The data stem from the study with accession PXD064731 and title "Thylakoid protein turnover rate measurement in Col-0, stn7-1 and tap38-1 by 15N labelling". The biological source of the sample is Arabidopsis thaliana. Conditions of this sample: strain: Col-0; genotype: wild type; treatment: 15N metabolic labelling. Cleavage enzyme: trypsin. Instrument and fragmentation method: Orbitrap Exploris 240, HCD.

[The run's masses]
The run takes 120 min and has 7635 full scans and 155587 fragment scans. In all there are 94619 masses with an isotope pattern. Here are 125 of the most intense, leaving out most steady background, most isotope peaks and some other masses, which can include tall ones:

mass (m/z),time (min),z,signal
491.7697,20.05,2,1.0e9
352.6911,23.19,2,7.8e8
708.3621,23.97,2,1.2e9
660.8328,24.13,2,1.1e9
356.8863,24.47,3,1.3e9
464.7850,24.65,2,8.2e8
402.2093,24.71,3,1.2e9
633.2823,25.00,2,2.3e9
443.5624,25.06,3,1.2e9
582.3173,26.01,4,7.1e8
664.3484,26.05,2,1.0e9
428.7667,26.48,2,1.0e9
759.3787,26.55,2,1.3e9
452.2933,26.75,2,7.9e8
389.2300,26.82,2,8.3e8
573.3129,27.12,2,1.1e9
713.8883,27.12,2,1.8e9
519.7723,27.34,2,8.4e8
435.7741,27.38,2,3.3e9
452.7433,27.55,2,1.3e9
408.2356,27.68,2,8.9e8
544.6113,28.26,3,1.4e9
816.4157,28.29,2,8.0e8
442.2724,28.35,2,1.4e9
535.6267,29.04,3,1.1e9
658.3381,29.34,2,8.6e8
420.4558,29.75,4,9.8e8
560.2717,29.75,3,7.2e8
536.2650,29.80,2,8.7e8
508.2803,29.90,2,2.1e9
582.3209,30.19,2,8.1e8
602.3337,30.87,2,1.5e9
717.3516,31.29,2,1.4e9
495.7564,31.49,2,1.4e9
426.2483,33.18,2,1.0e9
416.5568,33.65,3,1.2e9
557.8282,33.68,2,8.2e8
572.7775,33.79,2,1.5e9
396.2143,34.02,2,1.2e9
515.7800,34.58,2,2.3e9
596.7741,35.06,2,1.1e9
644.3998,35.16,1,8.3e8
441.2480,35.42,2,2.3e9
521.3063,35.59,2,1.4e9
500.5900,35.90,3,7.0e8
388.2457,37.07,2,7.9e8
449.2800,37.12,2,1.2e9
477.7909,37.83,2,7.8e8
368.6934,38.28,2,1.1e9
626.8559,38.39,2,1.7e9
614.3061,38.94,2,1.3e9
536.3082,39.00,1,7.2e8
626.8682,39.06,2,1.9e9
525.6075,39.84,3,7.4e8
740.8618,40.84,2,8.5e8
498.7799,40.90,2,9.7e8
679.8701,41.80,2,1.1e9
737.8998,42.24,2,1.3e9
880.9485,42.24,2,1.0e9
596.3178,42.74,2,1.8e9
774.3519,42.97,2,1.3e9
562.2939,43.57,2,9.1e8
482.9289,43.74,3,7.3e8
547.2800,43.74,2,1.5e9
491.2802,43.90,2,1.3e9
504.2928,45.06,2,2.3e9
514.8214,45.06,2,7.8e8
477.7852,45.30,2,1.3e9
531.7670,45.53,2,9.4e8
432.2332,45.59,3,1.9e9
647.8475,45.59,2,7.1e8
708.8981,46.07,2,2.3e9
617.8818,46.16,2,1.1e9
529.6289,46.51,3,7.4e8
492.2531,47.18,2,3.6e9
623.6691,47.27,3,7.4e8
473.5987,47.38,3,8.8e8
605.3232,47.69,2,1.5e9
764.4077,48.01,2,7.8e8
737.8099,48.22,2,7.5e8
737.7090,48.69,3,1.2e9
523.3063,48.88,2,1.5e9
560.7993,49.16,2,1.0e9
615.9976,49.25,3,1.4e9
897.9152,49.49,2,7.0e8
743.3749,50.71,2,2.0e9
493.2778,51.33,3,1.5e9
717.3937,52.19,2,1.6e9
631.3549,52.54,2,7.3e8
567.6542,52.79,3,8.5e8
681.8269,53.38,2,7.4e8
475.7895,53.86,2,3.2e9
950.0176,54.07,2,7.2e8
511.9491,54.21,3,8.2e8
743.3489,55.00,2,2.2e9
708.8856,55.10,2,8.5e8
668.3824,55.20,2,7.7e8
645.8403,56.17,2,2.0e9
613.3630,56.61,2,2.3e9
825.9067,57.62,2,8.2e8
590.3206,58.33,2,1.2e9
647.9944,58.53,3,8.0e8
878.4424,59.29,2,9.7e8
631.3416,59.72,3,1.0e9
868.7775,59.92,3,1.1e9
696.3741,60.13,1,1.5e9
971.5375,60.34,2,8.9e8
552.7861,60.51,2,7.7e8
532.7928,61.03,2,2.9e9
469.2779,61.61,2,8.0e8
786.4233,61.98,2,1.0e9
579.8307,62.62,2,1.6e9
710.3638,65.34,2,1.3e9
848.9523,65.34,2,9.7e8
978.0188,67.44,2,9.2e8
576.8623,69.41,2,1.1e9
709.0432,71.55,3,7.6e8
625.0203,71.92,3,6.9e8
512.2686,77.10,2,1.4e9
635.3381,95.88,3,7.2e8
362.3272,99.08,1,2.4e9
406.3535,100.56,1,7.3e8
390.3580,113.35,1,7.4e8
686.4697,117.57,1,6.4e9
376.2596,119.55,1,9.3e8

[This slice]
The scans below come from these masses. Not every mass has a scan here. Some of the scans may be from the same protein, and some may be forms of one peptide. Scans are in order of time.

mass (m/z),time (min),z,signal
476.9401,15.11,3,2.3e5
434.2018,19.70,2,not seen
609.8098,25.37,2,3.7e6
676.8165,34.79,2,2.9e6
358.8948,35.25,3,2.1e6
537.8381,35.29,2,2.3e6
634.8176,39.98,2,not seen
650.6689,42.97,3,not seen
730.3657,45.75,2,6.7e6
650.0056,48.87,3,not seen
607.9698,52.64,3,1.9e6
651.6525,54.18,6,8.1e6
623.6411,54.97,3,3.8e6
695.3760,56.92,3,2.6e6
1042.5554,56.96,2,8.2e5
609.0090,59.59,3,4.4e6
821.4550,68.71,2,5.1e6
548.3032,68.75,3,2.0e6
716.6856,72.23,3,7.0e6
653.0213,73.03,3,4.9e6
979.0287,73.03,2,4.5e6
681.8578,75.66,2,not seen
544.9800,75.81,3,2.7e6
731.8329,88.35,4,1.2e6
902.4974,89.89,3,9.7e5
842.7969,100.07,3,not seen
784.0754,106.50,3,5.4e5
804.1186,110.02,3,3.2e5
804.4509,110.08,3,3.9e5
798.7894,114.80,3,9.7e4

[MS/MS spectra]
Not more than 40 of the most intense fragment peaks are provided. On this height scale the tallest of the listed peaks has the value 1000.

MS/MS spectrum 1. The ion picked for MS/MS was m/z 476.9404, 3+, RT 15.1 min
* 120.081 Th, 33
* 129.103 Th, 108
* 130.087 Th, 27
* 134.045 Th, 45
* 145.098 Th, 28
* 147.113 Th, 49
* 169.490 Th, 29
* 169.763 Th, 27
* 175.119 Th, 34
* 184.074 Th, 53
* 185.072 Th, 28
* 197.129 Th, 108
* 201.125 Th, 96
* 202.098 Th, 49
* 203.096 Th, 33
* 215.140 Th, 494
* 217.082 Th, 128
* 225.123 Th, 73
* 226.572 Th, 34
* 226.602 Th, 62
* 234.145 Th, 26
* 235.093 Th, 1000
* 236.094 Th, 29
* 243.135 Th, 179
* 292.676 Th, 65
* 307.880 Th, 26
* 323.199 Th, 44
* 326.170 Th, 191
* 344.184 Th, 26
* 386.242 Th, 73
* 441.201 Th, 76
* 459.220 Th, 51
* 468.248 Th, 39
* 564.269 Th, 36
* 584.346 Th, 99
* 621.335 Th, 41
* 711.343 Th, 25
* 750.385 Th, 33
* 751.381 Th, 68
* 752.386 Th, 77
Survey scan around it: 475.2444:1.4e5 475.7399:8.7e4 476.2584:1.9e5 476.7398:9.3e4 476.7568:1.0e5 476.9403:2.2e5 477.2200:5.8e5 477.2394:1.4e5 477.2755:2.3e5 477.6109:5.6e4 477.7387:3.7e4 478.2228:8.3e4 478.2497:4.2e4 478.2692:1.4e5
Likeliest peptide: KKSETVTAPTPAAK
Reliability: 90%
Alternatives: -
From: Ribosomal RNA small subunit methyltransferase J (MAH20.10, Q93VT6)
Ions assigned:
129.103: b2 2+
130.087: y1-NH3
145.098: y3 2+
147.113: y1
201.125: y2-NH3
292.676: y6 2+
386.242: y4
584.346: y6

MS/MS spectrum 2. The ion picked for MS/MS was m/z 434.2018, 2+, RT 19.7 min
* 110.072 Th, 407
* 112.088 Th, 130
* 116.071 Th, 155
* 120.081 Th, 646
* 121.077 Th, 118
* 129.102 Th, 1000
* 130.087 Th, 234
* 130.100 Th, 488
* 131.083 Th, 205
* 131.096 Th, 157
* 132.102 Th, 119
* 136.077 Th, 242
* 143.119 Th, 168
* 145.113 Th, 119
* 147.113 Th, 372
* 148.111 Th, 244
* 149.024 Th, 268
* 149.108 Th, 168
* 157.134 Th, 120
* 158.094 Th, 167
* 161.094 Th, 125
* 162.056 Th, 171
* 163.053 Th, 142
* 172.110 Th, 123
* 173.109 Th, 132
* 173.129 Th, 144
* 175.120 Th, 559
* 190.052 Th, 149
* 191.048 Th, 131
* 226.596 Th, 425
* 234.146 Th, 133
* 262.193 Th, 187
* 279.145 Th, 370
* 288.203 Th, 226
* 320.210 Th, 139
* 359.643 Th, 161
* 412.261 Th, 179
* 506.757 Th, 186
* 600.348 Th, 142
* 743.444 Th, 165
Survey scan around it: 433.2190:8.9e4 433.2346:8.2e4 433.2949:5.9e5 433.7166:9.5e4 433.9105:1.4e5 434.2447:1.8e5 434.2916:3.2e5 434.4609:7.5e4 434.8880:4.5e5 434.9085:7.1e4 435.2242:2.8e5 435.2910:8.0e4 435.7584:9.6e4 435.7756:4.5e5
Likeliest peptide: no reliable match

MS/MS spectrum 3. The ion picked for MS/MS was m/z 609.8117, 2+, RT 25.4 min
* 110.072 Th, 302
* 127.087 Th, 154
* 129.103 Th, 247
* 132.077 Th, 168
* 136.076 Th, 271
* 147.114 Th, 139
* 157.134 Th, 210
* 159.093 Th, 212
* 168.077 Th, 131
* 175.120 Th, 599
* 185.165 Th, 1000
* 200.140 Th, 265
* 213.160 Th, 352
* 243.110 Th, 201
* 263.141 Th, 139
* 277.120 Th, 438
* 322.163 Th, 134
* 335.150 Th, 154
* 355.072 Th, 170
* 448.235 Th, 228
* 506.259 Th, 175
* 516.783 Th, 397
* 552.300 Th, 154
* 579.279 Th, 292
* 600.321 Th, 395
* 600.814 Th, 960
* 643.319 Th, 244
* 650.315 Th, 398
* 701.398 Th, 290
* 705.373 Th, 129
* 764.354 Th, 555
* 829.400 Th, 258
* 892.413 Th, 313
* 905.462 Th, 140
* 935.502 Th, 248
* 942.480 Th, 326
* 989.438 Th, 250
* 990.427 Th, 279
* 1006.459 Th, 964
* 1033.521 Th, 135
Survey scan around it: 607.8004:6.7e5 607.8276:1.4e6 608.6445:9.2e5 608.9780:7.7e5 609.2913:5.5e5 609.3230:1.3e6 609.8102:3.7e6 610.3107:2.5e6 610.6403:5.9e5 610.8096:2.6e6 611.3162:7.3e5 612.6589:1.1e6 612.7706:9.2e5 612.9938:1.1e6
Likeliest peptide: LVNQNAMLC[Carbamidomethyl]R
Reliability: 99%
Alternatives: -
From: Ribosomal RNA small subunit methyltransferase J (MAH20.10, Q93VT6)
Ions assigned:
175.120: y1
185.165: a2
213.160: b2
243.110: internal-NQ
335.150: y2
448.235: y3
579.279: y4
600.814: precursor-H2O 2+
650.315: y5
764.354: y6
892.413: y7
989.438: y8-NH3
1006.459: y8

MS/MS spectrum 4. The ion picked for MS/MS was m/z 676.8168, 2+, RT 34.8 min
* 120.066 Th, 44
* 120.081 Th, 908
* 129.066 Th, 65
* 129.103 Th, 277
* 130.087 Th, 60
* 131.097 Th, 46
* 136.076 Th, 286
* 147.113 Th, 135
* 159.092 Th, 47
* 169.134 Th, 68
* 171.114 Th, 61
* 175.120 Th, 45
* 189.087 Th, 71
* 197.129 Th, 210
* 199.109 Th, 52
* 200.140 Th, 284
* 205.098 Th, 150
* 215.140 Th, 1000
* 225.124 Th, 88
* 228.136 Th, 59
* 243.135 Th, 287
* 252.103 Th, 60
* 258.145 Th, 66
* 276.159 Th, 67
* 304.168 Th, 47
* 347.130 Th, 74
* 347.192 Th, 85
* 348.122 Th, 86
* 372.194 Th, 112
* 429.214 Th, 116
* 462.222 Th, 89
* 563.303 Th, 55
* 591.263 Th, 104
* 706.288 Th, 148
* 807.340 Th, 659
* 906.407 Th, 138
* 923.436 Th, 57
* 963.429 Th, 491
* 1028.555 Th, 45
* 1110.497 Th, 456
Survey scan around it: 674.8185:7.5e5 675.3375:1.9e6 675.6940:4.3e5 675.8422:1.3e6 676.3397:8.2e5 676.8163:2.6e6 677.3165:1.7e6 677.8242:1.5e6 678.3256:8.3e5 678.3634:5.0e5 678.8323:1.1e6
Likeliest peptide: EIFGVTDEDAEK
Reliability: 99%
Alternatives: -
From: Ribosomal RNA small subunit methyltransferase J (MAH20.10, Q93VT6)
Ions assigned:
120.081: immonium F
129.103: y1-H2O
130.087: y1-NH3
147.113: y1
205.098: internal-FG
215.140: a2
225.124: b2-H2O
243.135: b2
258.145: y2-H2O
276.159: y2
304.168: internal-FGV
347.192: y3
372.194: b3-H2O
429.214: b4-H2O
462.222: y4
591.263: y5
706.288: y6
807.340: y7
906.407: y8
963.429: y9
1110.497: y10

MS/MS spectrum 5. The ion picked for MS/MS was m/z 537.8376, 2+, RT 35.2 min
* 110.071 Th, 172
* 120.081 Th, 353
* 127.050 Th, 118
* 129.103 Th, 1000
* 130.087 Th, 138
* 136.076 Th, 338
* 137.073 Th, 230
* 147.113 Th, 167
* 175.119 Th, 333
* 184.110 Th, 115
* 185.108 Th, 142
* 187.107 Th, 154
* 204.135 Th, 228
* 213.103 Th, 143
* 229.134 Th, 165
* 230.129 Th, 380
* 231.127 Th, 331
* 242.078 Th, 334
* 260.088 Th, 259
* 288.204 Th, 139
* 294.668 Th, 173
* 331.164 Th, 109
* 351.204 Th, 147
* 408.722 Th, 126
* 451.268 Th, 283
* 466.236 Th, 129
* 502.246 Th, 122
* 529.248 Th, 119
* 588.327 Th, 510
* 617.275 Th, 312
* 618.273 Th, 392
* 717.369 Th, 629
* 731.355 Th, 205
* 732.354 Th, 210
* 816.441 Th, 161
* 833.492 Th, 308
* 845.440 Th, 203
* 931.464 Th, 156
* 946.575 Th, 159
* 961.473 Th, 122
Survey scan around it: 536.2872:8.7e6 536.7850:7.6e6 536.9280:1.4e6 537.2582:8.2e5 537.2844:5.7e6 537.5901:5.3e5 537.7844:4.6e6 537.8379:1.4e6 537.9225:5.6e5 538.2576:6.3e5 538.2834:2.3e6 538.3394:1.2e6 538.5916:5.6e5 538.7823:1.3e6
Likeliest peptide: KLAVQALFGK
Reliability: 99%
Alternatives: -
From: Ribosomal RNA small subunit methyltransferase J (MAH20.10, Q93VT6)
Ions assigned:
120.081: immonium F
129.103: y1-H2O
130.087: y1-NH3
147.113: y1
187.107: y2-NH3
204.135: y2
351.204: y3
833.492: y8
946.575: y9

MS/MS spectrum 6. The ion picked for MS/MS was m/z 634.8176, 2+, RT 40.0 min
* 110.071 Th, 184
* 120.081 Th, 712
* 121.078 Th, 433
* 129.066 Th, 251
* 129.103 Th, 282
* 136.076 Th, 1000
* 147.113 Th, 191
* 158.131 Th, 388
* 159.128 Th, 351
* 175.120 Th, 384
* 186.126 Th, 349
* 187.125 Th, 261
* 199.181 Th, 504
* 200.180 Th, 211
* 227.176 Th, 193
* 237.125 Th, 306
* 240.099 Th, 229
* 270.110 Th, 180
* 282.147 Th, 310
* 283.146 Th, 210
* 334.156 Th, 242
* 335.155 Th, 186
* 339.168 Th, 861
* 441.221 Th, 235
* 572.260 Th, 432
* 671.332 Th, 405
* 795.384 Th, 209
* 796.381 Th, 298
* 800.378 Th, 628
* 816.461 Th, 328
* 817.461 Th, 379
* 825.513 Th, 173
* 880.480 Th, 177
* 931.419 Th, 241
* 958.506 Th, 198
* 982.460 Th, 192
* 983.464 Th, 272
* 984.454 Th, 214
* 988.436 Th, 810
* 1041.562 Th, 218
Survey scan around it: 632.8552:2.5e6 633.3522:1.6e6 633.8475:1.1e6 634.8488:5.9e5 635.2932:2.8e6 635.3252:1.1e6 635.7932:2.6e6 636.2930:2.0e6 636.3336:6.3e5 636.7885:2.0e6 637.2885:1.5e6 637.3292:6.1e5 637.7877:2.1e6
Likeliest peptide: EQMGYTIDALK
Reliability: 60%
Alternatives: other (prob. 40%)
From: Probable mitochondrial-processing peptidase subunit alpha-2, chloroplastic/mitochondrial (MPPalpha2, O04308), if the peptide is right
Ions assigned:
129.103: y1-H2O
136.076: immonium Y
147.113: y1
240.099: b2-H2O
880.480: y8

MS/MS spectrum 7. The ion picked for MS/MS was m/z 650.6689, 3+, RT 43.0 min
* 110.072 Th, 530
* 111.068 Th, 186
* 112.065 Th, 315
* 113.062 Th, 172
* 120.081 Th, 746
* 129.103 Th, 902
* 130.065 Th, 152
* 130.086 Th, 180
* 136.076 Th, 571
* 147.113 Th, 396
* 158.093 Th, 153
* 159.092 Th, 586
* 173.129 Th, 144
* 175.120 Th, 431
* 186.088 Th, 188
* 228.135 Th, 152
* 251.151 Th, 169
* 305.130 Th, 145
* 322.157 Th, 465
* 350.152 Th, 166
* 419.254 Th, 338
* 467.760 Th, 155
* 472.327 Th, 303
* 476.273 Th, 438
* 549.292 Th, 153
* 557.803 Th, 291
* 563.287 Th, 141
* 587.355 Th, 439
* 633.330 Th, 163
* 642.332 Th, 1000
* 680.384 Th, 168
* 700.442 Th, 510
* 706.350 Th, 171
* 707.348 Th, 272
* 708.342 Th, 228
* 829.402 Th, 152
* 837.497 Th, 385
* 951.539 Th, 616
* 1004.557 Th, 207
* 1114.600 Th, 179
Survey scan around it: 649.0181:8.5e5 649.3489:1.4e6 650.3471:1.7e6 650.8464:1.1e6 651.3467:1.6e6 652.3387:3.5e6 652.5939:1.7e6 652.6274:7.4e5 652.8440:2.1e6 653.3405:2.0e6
Likeliest peptide: LHTNYSLMEELIAC[Carbamidomethyl]KK
Reliability: 60%
Alternatives: other (prob. 40%)
From: Cell division protein FtsY homolog, chloroplastic (CPFTSY, O80842), if the peptide is right
Ions assigned:
110.072: immonium H
129.103: y1-H2O
130.086: y1-NH3
136.076: immonium Y
147.113: y1
251.151: b2
350.152: b6-NH3 2+
829.402: b14-H2O 2+

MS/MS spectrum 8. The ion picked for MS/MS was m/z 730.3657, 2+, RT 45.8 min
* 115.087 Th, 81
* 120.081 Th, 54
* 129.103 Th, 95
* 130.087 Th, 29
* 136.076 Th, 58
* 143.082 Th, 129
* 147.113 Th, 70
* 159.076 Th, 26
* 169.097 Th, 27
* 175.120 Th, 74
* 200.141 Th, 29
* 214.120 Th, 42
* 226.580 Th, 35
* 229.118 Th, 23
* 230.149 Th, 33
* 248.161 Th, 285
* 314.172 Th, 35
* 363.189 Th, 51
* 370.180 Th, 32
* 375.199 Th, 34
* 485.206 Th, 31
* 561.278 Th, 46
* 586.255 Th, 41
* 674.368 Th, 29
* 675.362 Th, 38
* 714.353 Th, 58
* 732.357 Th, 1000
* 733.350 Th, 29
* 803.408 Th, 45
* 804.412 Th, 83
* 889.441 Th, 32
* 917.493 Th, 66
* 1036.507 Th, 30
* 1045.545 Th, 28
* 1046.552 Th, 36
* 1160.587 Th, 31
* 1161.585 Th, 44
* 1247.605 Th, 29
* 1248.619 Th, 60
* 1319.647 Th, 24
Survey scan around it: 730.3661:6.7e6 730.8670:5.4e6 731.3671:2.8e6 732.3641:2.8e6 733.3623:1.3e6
Likeliest peptide: AAASDQLEIWAER
Reliability: 99%
Alternatives: -
From: Cell division protein FtsY homolog, chloroplastic (CPFTSY, O80842)
Ions assigned:
115.087: a2
143.082: b2
175.120: y1
214.120: b3
375.199: y3
561.278: y4
674.368: y5
803.408: y6

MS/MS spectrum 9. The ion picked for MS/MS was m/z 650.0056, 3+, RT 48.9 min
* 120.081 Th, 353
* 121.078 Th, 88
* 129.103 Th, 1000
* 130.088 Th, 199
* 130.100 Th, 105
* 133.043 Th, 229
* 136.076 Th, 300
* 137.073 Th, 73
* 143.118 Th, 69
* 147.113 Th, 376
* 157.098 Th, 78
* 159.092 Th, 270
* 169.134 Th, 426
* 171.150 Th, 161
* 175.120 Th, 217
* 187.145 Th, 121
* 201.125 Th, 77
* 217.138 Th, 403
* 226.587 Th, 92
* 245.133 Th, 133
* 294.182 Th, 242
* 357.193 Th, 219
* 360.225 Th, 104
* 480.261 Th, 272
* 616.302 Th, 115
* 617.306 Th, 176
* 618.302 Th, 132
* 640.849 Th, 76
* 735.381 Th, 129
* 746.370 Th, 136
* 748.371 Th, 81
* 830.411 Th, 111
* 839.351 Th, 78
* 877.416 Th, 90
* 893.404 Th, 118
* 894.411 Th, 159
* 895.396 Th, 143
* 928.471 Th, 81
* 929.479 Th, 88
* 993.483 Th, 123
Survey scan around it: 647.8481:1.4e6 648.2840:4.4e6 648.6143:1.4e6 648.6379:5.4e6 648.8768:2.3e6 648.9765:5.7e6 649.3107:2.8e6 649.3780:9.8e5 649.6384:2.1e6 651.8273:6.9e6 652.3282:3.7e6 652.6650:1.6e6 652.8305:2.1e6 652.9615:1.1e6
Likeliest peptide: no peptide assigned

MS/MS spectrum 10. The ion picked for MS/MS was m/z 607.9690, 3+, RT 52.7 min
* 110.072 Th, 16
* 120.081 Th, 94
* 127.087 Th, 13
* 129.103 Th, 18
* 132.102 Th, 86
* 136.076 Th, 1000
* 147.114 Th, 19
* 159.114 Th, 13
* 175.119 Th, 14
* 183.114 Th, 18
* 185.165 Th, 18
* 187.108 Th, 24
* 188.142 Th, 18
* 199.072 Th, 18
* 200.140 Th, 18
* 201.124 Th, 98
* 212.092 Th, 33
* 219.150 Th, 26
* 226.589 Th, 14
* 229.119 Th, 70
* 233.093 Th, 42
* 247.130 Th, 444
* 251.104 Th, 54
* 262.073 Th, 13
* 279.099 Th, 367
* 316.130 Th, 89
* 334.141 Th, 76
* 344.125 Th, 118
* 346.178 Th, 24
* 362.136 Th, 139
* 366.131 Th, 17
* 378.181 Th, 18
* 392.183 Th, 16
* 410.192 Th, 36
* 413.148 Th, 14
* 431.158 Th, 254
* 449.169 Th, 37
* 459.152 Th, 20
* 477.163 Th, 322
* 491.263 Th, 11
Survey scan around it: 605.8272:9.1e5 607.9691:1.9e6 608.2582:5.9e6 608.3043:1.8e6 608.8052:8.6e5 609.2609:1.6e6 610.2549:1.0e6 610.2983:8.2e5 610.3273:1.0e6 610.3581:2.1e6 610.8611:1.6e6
Likeliest peptide: LHTNYSLMEELIAC[Carbamidomethyl]K
Reliability: 60%
Alternatives: other (prob. 40%)
From: Cell division protein FtsY homolog, chloroplastic (CPFTSY, O80842), if the peptide is right
Ions assigned:
110.072: immonium H
129.103: y1-H2O
136.076: immonium Y
147.114: y1
378.181: y3
491.263: y4

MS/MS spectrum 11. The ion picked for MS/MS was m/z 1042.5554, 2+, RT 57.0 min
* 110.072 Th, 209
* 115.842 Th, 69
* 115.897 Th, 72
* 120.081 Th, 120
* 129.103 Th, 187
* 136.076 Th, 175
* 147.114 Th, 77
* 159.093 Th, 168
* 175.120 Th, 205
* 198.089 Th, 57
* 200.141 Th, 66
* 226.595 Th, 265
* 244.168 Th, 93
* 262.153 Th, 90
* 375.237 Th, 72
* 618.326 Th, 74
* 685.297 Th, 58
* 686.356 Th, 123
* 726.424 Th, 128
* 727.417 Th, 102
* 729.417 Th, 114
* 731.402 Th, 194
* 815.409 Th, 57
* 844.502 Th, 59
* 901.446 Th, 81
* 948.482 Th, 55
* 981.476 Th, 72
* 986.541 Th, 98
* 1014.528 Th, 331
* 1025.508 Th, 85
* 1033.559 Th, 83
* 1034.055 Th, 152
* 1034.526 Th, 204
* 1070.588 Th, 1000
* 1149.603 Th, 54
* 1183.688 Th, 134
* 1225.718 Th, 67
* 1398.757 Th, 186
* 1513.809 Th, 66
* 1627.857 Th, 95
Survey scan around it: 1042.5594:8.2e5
Likeliest peptide: KASGLNDSQIPEILNEISR
Reliability: 99%
Alternatives: -
From: Ribosomal RNA small subunit methyltransferase J (MAH20.10, Q93VT6)
Ions assigned:
175.120: y1
200.141: b2
262.153: y2
375.237: y3
618.326: y5
686.356: b7
731.402: y6
844.502: y7
901.446: b9
986.541: a10
1014.528: b10
1033.559: precursor-H2O 2+
1034.055: precursor-NH3 2+
1070.588: y9
1183.688: y10
1398.757: y12
1513.809: y13
1627.857: y14

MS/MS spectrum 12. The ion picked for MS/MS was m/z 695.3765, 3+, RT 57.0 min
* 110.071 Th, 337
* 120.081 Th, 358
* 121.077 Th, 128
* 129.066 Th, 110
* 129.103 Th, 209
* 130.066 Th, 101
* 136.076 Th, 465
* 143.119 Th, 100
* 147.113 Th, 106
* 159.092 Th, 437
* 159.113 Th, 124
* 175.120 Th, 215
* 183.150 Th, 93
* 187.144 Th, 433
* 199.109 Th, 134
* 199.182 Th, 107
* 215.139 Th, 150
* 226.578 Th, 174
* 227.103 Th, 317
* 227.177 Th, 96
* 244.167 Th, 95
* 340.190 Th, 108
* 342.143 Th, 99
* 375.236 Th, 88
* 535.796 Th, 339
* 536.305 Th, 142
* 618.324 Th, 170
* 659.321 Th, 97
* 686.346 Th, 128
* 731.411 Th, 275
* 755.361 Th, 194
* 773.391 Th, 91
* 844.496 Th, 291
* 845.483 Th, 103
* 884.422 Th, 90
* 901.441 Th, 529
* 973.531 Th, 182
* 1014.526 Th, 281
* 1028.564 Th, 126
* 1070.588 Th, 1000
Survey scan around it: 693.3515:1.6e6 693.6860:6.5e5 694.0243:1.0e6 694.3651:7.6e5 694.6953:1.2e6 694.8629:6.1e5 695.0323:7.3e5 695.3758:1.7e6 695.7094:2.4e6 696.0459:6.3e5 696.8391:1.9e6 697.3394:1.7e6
Same neutral mass as scan 11, in a different charge state and at about the same time. Recurring here: that scan's b9, b10, y1, y3, y5, y6, y7 and y9.
Likeliest peptide: KASGLNDSQIPEILNEISR
Reliability: 99%
Alternatives: -
From: Ribosomal RNA small subunit methyltransferase J (MAH20.10, Q93VT6)
Ions assigned:
175.120: y1
199.109: internal-PE-CO
199.182: internal-IL-CO
227.103: internal-PE
227.177: internal-IL
340.190: internal-IPE
375.236: y3
535.796: y9 2+
618.324: y5
686.346: b7
731.411: y6
755.361: b8-H2O
773.391: b8
844.496: y7
884.422: b9-NH3
901.441: b9
973.531: y8
1014.526: b10
1070.588: y9

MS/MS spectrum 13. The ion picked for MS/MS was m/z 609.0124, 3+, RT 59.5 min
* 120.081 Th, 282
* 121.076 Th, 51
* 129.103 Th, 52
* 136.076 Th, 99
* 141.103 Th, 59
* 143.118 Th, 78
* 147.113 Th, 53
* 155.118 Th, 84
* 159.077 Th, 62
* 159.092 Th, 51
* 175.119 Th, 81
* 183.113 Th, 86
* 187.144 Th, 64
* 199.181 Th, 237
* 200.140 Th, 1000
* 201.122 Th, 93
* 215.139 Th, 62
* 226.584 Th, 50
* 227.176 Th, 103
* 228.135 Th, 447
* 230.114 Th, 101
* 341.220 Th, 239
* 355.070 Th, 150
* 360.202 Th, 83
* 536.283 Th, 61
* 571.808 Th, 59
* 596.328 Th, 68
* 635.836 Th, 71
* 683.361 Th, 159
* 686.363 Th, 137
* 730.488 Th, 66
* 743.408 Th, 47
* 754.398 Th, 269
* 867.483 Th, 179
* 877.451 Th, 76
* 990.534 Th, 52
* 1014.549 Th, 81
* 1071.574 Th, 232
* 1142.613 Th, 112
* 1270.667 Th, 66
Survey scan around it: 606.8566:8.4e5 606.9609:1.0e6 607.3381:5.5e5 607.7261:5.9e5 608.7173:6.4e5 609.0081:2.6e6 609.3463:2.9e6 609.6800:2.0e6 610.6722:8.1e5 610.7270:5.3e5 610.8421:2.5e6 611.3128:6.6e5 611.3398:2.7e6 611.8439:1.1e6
Likeliest peptide: NILITGAAGFIASHVANR
Reliability: 99%
Alternatives: -
From: Trifunctional UDP-glucose 4,6-dehydratase/UDP-4-keto-6-deoxy-D-glucose 3,5-epimerase/UDP-4-keto-L-rhamnose-reductase RHM1 (RHM1, Q9SYM5) (or a close relative)
Ions assigned:
120.081: immonium F
159.077: internal-TG
175.119: y1
187.144: internal-IT-CO
199.181: internal-IL-CO
200.140: a2
215.139: internal-IT
227.176: internal-IL
228.135: b2
230.114: internal-TGA
341.220: b3
360.202: y3
571.808: y11 2+
596.328: y5
635.836: y13 2+
683.361: y6
686.363: y14 2+
754.398: y7
867.483: y8
1014.549: y9
1071.574: y10
1142.613: y11
1270.667: y13

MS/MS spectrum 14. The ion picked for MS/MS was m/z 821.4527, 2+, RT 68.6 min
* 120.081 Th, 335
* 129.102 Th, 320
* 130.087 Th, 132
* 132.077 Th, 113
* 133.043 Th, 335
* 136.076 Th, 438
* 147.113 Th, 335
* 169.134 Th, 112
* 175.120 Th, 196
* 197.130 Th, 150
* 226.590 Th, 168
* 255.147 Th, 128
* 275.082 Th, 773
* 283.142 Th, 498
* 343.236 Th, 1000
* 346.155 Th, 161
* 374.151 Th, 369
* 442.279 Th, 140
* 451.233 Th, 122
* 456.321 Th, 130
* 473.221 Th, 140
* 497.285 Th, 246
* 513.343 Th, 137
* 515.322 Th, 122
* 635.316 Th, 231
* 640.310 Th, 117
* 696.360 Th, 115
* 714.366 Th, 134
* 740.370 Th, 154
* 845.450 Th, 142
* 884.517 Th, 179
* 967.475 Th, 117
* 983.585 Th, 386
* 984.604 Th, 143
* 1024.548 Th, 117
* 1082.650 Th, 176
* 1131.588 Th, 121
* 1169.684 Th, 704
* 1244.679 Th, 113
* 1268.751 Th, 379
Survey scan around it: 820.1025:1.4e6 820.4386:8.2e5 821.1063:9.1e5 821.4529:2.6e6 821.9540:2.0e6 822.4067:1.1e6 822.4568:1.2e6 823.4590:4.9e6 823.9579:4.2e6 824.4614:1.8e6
Likeliest peptide: GGC[Carbamidomethyl]VVSVVEELGIPVK
Reliability: 99%
Alternatives: -
From: Cell division protein FtsY homolog, chloroplastic (CPFTSY, O80842)
Ions assigned:
129.102: y1-H2O
130.087: y1-NH3
133.043: immonium C(cam)
147.113: y1
169.134: internal-PV-CO
197.130: internal-PV
275.082: b3
343.236: y3
346.155: a4
374.151: b4
456.321: y4
473.221: b5
513.343: y5
884.517: y8
983.585: y9
1082.650: y10
1169.684: y11
1268.751: y12

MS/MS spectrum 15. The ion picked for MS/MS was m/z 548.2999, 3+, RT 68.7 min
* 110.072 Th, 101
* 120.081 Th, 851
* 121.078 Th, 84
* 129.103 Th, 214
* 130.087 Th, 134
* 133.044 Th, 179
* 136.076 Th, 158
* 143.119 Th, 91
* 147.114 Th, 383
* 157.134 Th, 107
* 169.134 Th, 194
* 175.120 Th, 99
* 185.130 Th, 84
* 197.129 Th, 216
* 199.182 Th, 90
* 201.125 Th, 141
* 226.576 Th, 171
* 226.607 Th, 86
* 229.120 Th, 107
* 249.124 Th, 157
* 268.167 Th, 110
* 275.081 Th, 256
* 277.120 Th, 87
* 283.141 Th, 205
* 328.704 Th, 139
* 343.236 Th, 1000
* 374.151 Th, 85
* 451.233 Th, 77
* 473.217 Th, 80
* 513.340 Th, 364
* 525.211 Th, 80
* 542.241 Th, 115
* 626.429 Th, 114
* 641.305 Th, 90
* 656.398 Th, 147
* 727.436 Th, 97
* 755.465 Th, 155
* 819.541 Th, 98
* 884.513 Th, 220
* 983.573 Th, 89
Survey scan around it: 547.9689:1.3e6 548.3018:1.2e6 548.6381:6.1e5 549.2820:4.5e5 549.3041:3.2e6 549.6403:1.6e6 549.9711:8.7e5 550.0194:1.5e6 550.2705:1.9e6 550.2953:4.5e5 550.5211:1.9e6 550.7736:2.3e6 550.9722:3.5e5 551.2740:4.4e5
Likeliest peptide: GGC[Carbamidomethyl]VVSVVEELGIPVK as its M+1 isotope
Reliability: 99%
Alternatives: -
From: Cell division protein FtsY homolog, chloroplastic (CPFTSY, O80842)
Ions assigned:
129.103: y1-H2O
130.087: y1-NH3
133.044: immonium C(cam)
147.114: y1
169.134: internal-PV-CO
197.129: internal-PV
201.125: internal-VE-CO
229.120: internal-VE
268.167: internal-GIP
275.081: b3
343.236: y3
374.151: b4
473.217: b5
513.340: y5
542.241: b6-H2O
626.429: y6
641.305: b7-H2O
755.465: y7
884.513: y8
983.573: y9

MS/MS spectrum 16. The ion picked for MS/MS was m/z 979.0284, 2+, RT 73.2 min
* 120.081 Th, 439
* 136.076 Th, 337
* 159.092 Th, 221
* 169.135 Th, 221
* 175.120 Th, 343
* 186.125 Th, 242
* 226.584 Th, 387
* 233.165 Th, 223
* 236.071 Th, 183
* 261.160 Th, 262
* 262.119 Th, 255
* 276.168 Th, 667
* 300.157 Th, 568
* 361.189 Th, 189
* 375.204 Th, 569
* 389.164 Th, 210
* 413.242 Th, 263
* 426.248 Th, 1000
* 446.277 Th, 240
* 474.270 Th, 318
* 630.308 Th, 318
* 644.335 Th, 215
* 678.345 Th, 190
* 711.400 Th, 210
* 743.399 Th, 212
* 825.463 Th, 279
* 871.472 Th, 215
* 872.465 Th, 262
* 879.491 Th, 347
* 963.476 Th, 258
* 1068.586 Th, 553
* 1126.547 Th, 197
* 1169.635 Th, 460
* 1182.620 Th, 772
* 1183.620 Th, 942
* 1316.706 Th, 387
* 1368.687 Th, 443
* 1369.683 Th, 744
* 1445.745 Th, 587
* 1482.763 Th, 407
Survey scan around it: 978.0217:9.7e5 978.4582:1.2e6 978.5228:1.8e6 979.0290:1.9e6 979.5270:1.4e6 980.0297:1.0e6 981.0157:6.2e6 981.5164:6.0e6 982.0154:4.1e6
Likeliest peptide: ALDLVEFTGSVSQAIPGPR
Reliability: 99%
Alternatives: -
From: Ribosomal RNA small subunit methyltransferase J (MAH20.10, Q93VT6)
Ions assigned:
120.081: immonium F
175.120: y1
300.157: b3
413.242: b4
426.248: y4
825.463: y8
1068.586: y11
1169.635: y12
1316.706: y13
1445.745: y14

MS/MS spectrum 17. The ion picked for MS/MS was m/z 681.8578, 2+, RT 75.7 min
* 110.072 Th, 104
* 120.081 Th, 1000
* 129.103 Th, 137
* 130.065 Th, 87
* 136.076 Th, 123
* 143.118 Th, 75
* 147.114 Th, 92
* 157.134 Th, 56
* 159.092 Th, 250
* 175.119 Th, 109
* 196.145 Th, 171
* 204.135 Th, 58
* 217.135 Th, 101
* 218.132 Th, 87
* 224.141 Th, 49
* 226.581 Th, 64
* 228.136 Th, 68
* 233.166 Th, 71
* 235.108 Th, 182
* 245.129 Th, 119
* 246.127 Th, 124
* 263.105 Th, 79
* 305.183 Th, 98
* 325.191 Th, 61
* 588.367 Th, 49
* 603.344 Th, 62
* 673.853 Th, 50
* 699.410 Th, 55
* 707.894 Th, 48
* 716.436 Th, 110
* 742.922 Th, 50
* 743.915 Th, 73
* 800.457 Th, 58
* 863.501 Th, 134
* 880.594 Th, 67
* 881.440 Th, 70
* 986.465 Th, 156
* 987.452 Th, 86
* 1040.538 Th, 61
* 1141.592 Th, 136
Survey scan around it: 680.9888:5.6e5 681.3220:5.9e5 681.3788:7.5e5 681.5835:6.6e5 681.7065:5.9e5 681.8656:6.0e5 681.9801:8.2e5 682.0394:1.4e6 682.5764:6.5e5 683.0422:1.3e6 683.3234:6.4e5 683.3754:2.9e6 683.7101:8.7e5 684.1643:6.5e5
Likeliest peptide: no peptide assigned

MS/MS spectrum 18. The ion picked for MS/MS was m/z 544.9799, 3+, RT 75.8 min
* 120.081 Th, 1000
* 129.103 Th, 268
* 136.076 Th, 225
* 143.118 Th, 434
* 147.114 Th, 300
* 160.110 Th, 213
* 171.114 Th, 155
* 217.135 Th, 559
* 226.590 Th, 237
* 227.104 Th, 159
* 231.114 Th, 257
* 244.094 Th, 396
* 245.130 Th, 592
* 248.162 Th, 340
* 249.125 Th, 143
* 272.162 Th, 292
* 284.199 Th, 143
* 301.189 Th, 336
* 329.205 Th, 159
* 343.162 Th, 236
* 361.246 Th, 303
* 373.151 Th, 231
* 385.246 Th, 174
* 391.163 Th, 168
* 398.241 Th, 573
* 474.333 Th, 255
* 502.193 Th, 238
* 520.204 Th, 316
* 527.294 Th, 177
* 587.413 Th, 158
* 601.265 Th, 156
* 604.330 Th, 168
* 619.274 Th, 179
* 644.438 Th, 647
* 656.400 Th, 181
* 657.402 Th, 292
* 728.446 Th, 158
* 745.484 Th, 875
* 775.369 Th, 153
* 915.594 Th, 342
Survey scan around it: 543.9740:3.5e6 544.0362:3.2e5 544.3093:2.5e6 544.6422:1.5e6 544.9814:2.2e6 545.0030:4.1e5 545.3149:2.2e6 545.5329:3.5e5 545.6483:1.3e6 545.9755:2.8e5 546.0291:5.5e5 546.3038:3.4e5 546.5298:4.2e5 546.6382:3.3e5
Likeliest peptide: EFNEVVGITGLILTK
Reliability: 99%
Alternatives: -
From: Cell division protein FtsY homolog, chloroplastic (CPFTSY, O80842)
Ions assigned:
120.081: immonium F
129.103: y1-H2O
143.118: internal-GI-CO
147.114: y1
171.114: internal-GI
244.094: internal-NE
248.162: y2
249.125: a2
272.162: internal-GIT
284.199: internal-GLI
343.162: internal-NEV
361.246: y3
373.151: b3-H2O
385.246: internal-ITGL
391.163: b3
474.333: y4
502.193: b4-H2O
520.204: b4
587.413: y5
601.265: b5-H2O
619.274: b5
644.438: y6
745.484: y7
775.369: b7
915.594: y9

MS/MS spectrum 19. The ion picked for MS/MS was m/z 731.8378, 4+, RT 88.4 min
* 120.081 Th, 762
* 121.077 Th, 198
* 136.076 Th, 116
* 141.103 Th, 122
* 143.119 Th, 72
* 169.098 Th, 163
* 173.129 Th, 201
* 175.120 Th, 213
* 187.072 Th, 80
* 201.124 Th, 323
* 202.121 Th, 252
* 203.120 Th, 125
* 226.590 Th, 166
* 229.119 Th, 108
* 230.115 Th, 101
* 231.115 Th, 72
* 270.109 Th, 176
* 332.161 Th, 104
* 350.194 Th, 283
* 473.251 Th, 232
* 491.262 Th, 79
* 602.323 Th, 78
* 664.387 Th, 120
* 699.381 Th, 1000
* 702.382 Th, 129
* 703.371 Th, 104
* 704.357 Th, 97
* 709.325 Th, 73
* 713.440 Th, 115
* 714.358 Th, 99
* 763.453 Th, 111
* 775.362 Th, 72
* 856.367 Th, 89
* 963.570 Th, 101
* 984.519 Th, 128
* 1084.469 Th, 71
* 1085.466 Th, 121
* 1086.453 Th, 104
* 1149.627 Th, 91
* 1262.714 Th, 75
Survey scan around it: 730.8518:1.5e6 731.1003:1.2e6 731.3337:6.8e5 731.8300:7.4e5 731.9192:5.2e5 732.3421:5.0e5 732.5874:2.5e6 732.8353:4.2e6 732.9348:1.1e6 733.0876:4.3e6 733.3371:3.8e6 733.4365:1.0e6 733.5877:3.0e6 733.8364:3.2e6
Likeliest peptide: not identified

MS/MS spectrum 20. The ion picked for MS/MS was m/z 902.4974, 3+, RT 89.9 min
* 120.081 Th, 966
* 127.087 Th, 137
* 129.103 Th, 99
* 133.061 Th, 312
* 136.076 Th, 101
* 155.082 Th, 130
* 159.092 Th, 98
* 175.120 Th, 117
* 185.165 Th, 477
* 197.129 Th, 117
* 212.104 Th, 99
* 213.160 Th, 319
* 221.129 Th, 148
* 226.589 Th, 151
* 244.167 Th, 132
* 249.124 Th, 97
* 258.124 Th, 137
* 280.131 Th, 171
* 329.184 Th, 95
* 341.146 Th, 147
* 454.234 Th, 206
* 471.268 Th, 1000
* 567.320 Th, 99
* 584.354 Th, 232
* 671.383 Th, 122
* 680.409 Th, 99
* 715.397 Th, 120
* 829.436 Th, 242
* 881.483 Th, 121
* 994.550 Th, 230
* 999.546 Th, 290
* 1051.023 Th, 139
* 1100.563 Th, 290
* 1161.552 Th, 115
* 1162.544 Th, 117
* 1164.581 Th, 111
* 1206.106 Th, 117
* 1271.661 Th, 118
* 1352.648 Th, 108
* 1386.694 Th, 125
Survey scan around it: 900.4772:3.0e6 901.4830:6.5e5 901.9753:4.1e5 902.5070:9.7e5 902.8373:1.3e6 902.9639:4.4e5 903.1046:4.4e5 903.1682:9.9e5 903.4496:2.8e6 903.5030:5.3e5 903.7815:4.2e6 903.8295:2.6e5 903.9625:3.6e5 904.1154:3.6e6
Likeliest peptide: IVSGAPNEILLVLDGNTGLNMLPQAR
Reliability: 90%
Alternatives: -
From: Cell division protein FtsY homolog, chloroplastic (CPFTSY, O80842)
Ions assigned:
175.120: y1
185.165: a2
212.104: internal-PN
213.160: b2
341.146: internal-PNE
454.234: internal-PNEI
471.268: y4
567.320: y5-NH3
584.354: y5
715.397: y6
829.436: y7
881.483: b9
994.550: b10
999.546: y9
1271.661: y12
1386.694: y13

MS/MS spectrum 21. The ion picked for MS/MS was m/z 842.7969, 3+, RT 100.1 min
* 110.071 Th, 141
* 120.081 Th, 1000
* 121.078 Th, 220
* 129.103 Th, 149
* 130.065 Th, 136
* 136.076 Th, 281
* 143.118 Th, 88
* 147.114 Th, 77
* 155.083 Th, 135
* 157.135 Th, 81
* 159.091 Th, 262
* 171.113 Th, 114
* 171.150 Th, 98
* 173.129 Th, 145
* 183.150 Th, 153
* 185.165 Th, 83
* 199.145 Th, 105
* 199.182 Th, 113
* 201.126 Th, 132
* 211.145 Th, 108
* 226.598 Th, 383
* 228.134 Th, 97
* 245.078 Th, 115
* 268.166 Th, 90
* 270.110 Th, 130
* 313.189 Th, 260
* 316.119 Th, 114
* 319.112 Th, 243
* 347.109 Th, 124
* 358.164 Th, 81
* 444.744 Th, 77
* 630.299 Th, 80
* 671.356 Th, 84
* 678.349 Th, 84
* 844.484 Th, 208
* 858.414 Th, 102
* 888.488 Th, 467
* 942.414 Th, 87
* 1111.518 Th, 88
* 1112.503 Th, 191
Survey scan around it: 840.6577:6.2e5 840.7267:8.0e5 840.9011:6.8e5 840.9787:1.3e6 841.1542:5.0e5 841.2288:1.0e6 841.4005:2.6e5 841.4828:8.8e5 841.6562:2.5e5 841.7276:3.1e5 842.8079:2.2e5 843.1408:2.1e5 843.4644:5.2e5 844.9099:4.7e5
Likeliest peptide: VVNIPNSMTVLDELLPISIEMAK
Reliability: 60%
Alternatives: other (prob. 40%)
From: Trifunctional UDP-glucose 4,6-dehydratase/UDP-4-keto-6-deoxy-D-glucose 3,5-epimerase/UDP-4-keto-L-rhamnose-reductase RHM1 (RHM1, Q9SYM5), if the peptide is right
Ions assigned:
129.103: y1-H2O
147.114: y1
171.150: a2
199.145: b2
201.126: y2-NH3
313.189: b3
358.164: internal-LDE
444.744: y8 2+
671.356: y12-NH3 2+
678.349: y6
888.488: y8

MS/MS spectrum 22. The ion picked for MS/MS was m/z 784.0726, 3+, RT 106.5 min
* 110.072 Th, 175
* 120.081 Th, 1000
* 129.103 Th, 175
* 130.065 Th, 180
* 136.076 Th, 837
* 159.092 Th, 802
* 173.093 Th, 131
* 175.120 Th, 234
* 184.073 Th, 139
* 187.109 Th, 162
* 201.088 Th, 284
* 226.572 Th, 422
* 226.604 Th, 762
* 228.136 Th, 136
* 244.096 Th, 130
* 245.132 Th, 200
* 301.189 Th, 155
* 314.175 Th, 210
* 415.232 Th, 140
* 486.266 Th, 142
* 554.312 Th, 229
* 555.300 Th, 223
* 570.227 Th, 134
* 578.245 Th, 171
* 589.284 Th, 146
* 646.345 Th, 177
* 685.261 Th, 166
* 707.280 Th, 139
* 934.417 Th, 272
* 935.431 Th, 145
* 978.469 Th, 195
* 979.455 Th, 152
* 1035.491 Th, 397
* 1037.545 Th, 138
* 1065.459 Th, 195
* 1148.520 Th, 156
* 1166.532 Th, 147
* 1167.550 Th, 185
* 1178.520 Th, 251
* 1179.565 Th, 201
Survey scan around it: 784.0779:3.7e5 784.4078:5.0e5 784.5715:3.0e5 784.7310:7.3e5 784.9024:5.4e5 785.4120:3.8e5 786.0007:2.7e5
Likeliest peptide: EAIIATVLQMLMGGGGSFSAGGPGK as its M+1 isotope
Reliability: 85%
Alternatives: other (prob. 15%)
From: Probable mitochondrial-processing peptidase subunit alpha-2, chloroplastic/mitochondrial (MPPalpha2, O04308)
Ions assigned:
120.081: immonium F
129.103: y1-H2O
173.093: a2
187.109: y2-NH3
201.088: b2
301.189: y3
314.175: b3
415.232: y5
486.266: y6
978.469: y12
1035.491: y13
1148.520: y14-H2O
1166.532: y14

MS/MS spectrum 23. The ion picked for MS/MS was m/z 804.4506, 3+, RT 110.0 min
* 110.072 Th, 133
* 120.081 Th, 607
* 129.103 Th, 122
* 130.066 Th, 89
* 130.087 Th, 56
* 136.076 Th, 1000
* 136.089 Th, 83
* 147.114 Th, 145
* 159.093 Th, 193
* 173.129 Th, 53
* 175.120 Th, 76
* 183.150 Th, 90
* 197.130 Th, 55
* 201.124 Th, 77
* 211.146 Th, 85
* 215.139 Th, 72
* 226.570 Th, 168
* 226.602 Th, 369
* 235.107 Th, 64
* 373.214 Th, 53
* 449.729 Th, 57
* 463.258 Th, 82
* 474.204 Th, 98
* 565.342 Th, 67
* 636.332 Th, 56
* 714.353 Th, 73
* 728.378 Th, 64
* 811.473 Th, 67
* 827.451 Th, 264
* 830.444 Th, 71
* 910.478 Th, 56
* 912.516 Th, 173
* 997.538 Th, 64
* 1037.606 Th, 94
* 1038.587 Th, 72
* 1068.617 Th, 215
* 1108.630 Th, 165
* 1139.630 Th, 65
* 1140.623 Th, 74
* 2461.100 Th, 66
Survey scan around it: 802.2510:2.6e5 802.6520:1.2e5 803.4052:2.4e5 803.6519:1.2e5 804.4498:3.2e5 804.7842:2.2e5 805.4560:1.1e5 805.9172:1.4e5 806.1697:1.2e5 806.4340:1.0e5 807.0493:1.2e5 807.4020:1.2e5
Likeliest peptide: LPWM[Oxidation]LAVPLAYAGVTFVTAFVK as its M+1 isotope
Reliability: 70%
Alternatives: LPW[Oxidation]MLAVPLAYAGVTFVTAFVK as its M+1 isotope (prob. 30%)
The peaks do not settle the modification site.
From: Ribosomal RNA small subunit methyltransferase J (MAH20.10, Q93VT6)
Ions assigned, assuming the first:
120.081: immonium F
129.103: y1-H2O
130.087: y1-NH3
136.076: immonium Y
147.114: y1
159.093: immonium W
173.129: internal-VT-CO
183.150: a2
197.130: y3 2+
201.124: internal-VT
211.146: b2
565.342: y5
728.378: b6
811.473: y7
827.451: b7
912.516: y8
1037.606: b9
1068.617: y10
1108.630: b10
1139.630: y11
1140.623: y21-NH3 2+

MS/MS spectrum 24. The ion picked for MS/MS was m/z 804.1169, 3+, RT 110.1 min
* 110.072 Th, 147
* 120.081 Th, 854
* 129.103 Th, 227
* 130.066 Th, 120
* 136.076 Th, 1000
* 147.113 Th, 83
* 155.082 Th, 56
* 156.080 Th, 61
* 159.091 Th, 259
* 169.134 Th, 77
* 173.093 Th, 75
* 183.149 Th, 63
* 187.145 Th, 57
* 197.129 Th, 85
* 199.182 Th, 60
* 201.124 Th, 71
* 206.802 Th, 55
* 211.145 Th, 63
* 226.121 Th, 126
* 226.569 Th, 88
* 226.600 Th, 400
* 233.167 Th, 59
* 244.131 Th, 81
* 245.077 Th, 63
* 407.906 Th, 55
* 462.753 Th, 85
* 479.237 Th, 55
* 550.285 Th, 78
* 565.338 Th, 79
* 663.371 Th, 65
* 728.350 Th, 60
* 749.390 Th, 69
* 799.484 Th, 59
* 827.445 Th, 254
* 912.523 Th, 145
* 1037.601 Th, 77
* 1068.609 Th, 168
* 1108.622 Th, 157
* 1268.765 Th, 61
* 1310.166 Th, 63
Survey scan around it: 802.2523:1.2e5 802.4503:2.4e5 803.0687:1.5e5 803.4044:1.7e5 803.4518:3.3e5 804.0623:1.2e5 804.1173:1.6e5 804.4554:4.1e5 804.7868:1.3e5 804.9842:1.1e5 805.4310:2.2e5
Likeliest peptide: LPWM[Oxidation]LAVPLAYAGVTFVTAFVK
Reliability: 90%
Alternatives: -
From: Ribosomal RNA small subunit methyltransferase J (MAH20.10, Q93VT6)
Ions assigned:
120.081: immonium F
129.103: y1-H2O
136.076: immonium Y
147.113: y1
155.082: internal-TA-H2O
159.091: immonium W
173.093: internal-TA
183.149: a2
197.129: y3 2+
201.124: internal-VT
211.145: b2
565.338: y5
827.445: b7
912.523: y8
1037.601: b9
1068.609: y10
1108.622: b10

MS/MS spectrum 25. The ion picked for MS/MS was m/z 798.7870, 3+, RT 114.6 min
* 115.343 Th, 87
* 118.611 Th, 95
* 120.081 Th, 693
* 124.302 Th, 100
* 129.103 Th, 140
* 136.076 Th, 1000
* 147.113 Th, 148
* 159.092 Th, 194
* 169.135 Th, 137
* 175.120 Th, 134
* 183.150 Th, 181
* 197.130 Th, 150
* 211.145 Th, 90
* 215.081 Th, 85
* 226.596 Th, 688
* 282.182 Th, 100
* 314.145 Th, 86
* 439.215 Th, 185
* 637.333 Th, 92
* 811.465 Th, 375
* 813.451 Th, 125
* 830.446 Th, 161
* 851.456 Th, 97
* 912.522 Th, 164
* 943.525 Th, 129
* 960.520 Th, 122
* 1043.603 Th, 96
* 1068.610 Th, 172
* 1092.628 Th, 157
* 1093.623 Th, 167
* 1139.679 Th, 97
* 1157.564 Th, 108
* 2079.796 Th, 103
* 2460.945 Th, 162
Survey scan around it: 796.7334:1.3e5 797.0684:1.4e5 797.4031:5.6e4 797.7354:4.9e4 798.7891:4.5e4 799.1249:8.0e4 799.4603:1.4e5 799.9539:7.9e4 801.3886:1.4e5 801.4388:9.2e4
Against scan 24, this peptide measures about 15.99 Da lighter. Shared peaks include that scan's b2, y1, y3 2+, y8 and y10. Moved by the same mass: scan 24's b7 to 811.465, b10 to 1092.628.
Likeliest peptide: LPWMLAVPLAYAGVTFVTAFVK
Reliability: 90%
Alternatives: -
From: Ribosomal RNA small subunit methyltransferase J (MAH20.10, Q93VT6)
Ions assigned:
120.081: immonium F
129.103: y1-H2O
136.076: immonium Y
147.113: y1
159.092: immonium W
183.150: a2
197.130: y3 2+
211.145: b2
282.182: internal-PLA
811.465: b7
912.522: y8
1068.610: y10
1092.628: b10
1093.623: b10 13C

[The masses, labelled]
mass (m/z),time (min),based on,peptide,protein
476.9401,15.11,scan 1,KKSETVTAPTPAAK,MAH20.10
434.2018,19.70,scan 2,not assigned,-
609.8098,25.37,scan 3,LVNQNAMLC[Carbamidomethyl]R,MAH20.10
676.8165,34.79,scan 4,EIFGVTDEDAEK,MAH20.10
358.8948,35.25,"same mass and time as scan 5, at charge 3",KLAVQALFGK,MAH20.10
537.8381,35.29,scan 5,KLAVQALFGK,MAH20.10
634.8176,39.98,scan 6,EQMGYTIDALK (uncertain),"MPPalpha2, if the peptide is right"
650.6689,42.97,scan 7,LHTNYSLMEELIAC[Carbamidomethyl]KK (uncertain),"CPFTSY, if the peptide is right"
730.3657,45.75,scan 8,AAASDQLEIWAER,CPFTSY
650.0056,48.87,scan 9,not assigned,-
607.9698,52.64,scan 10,LHTNYSLMEELIAC[Carbamidomethyl]K (uncertain),"CPFTSY, if the peptide is right"
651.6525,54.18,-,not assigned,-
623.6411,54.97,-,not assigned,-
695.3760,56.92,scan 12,KASGLNDSQIPEILNEISR,MAH20.10
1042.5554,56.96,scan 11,KASGLNDSQIPEILNEISR,MAH20.10
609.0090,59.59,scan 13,NILITGAAGFIASHVANR,RHM1 (or a close relative)
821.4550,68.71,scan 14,GGC[Carbamidomethyl]VVSVVEELGIPVK,CPFTSY
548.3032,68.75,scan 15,GGC[Carbamidomethyl]VVSVVEELGIPVK as its M+1 isotope,CPFTSY
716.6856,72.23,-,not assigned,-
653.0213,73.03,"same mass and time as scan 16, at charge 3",ALDLVEFTGSVSQAIPGPR,MAH20.10
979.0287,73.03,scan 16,ALDLVEFTGSVSQAIPGPR,MAH20.10
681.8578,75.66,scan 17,not assigned,-
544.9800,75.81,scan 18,EFNEVVGITGLILTK,CPFTSY
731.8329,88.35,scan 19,not assigned,-
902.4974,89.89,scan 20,IVSGAPNEILLVLDGNTGLNMLPQAR,CPFTSY
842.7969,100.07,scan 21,VVNIPNSMTVLDELLPISIEMAK (uncertain),"RHM1, if the peptide is right"
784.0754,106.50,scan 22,EAIIATVLQMLMGGGGSFSAGGPGK as its M+1 isotope,MPPalpha2
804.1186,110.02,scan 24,LPWM[Oxidation]LAVPLAYAGVTFVTAFVK,MAH20.10
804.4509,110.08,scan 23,LPWM[Oxidation]LAVPLAYAGVTFVTAFVK as its M+1 isotope (site uncertain),MAH20.10
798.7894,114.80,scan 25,LPWMLAVPLAYAGVTFVTAFVK,MAH20.10

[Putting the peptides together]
- Scans 1, 3, 4, 5, 11, 12, 16, 23, 24 and 25: 7 peptides of Ribosomal RNA small subunit methyltransferase J (MAH20.10, Q93VT6). These scans cover residues 54-67, 91-109, 115-136, 151-160, 218-236, 260-269 and 290-301 of its 346 residues.
- Scans 8, 14, 15, 18 and 20: 4 peptides of Cell division protein FtsY homolog, chloroplastic (CPFTSY, O80842). These scans cover residues 205-217, 279-319 and 326-341 of its 366 residues. Scans 7 and 10 may belong here too.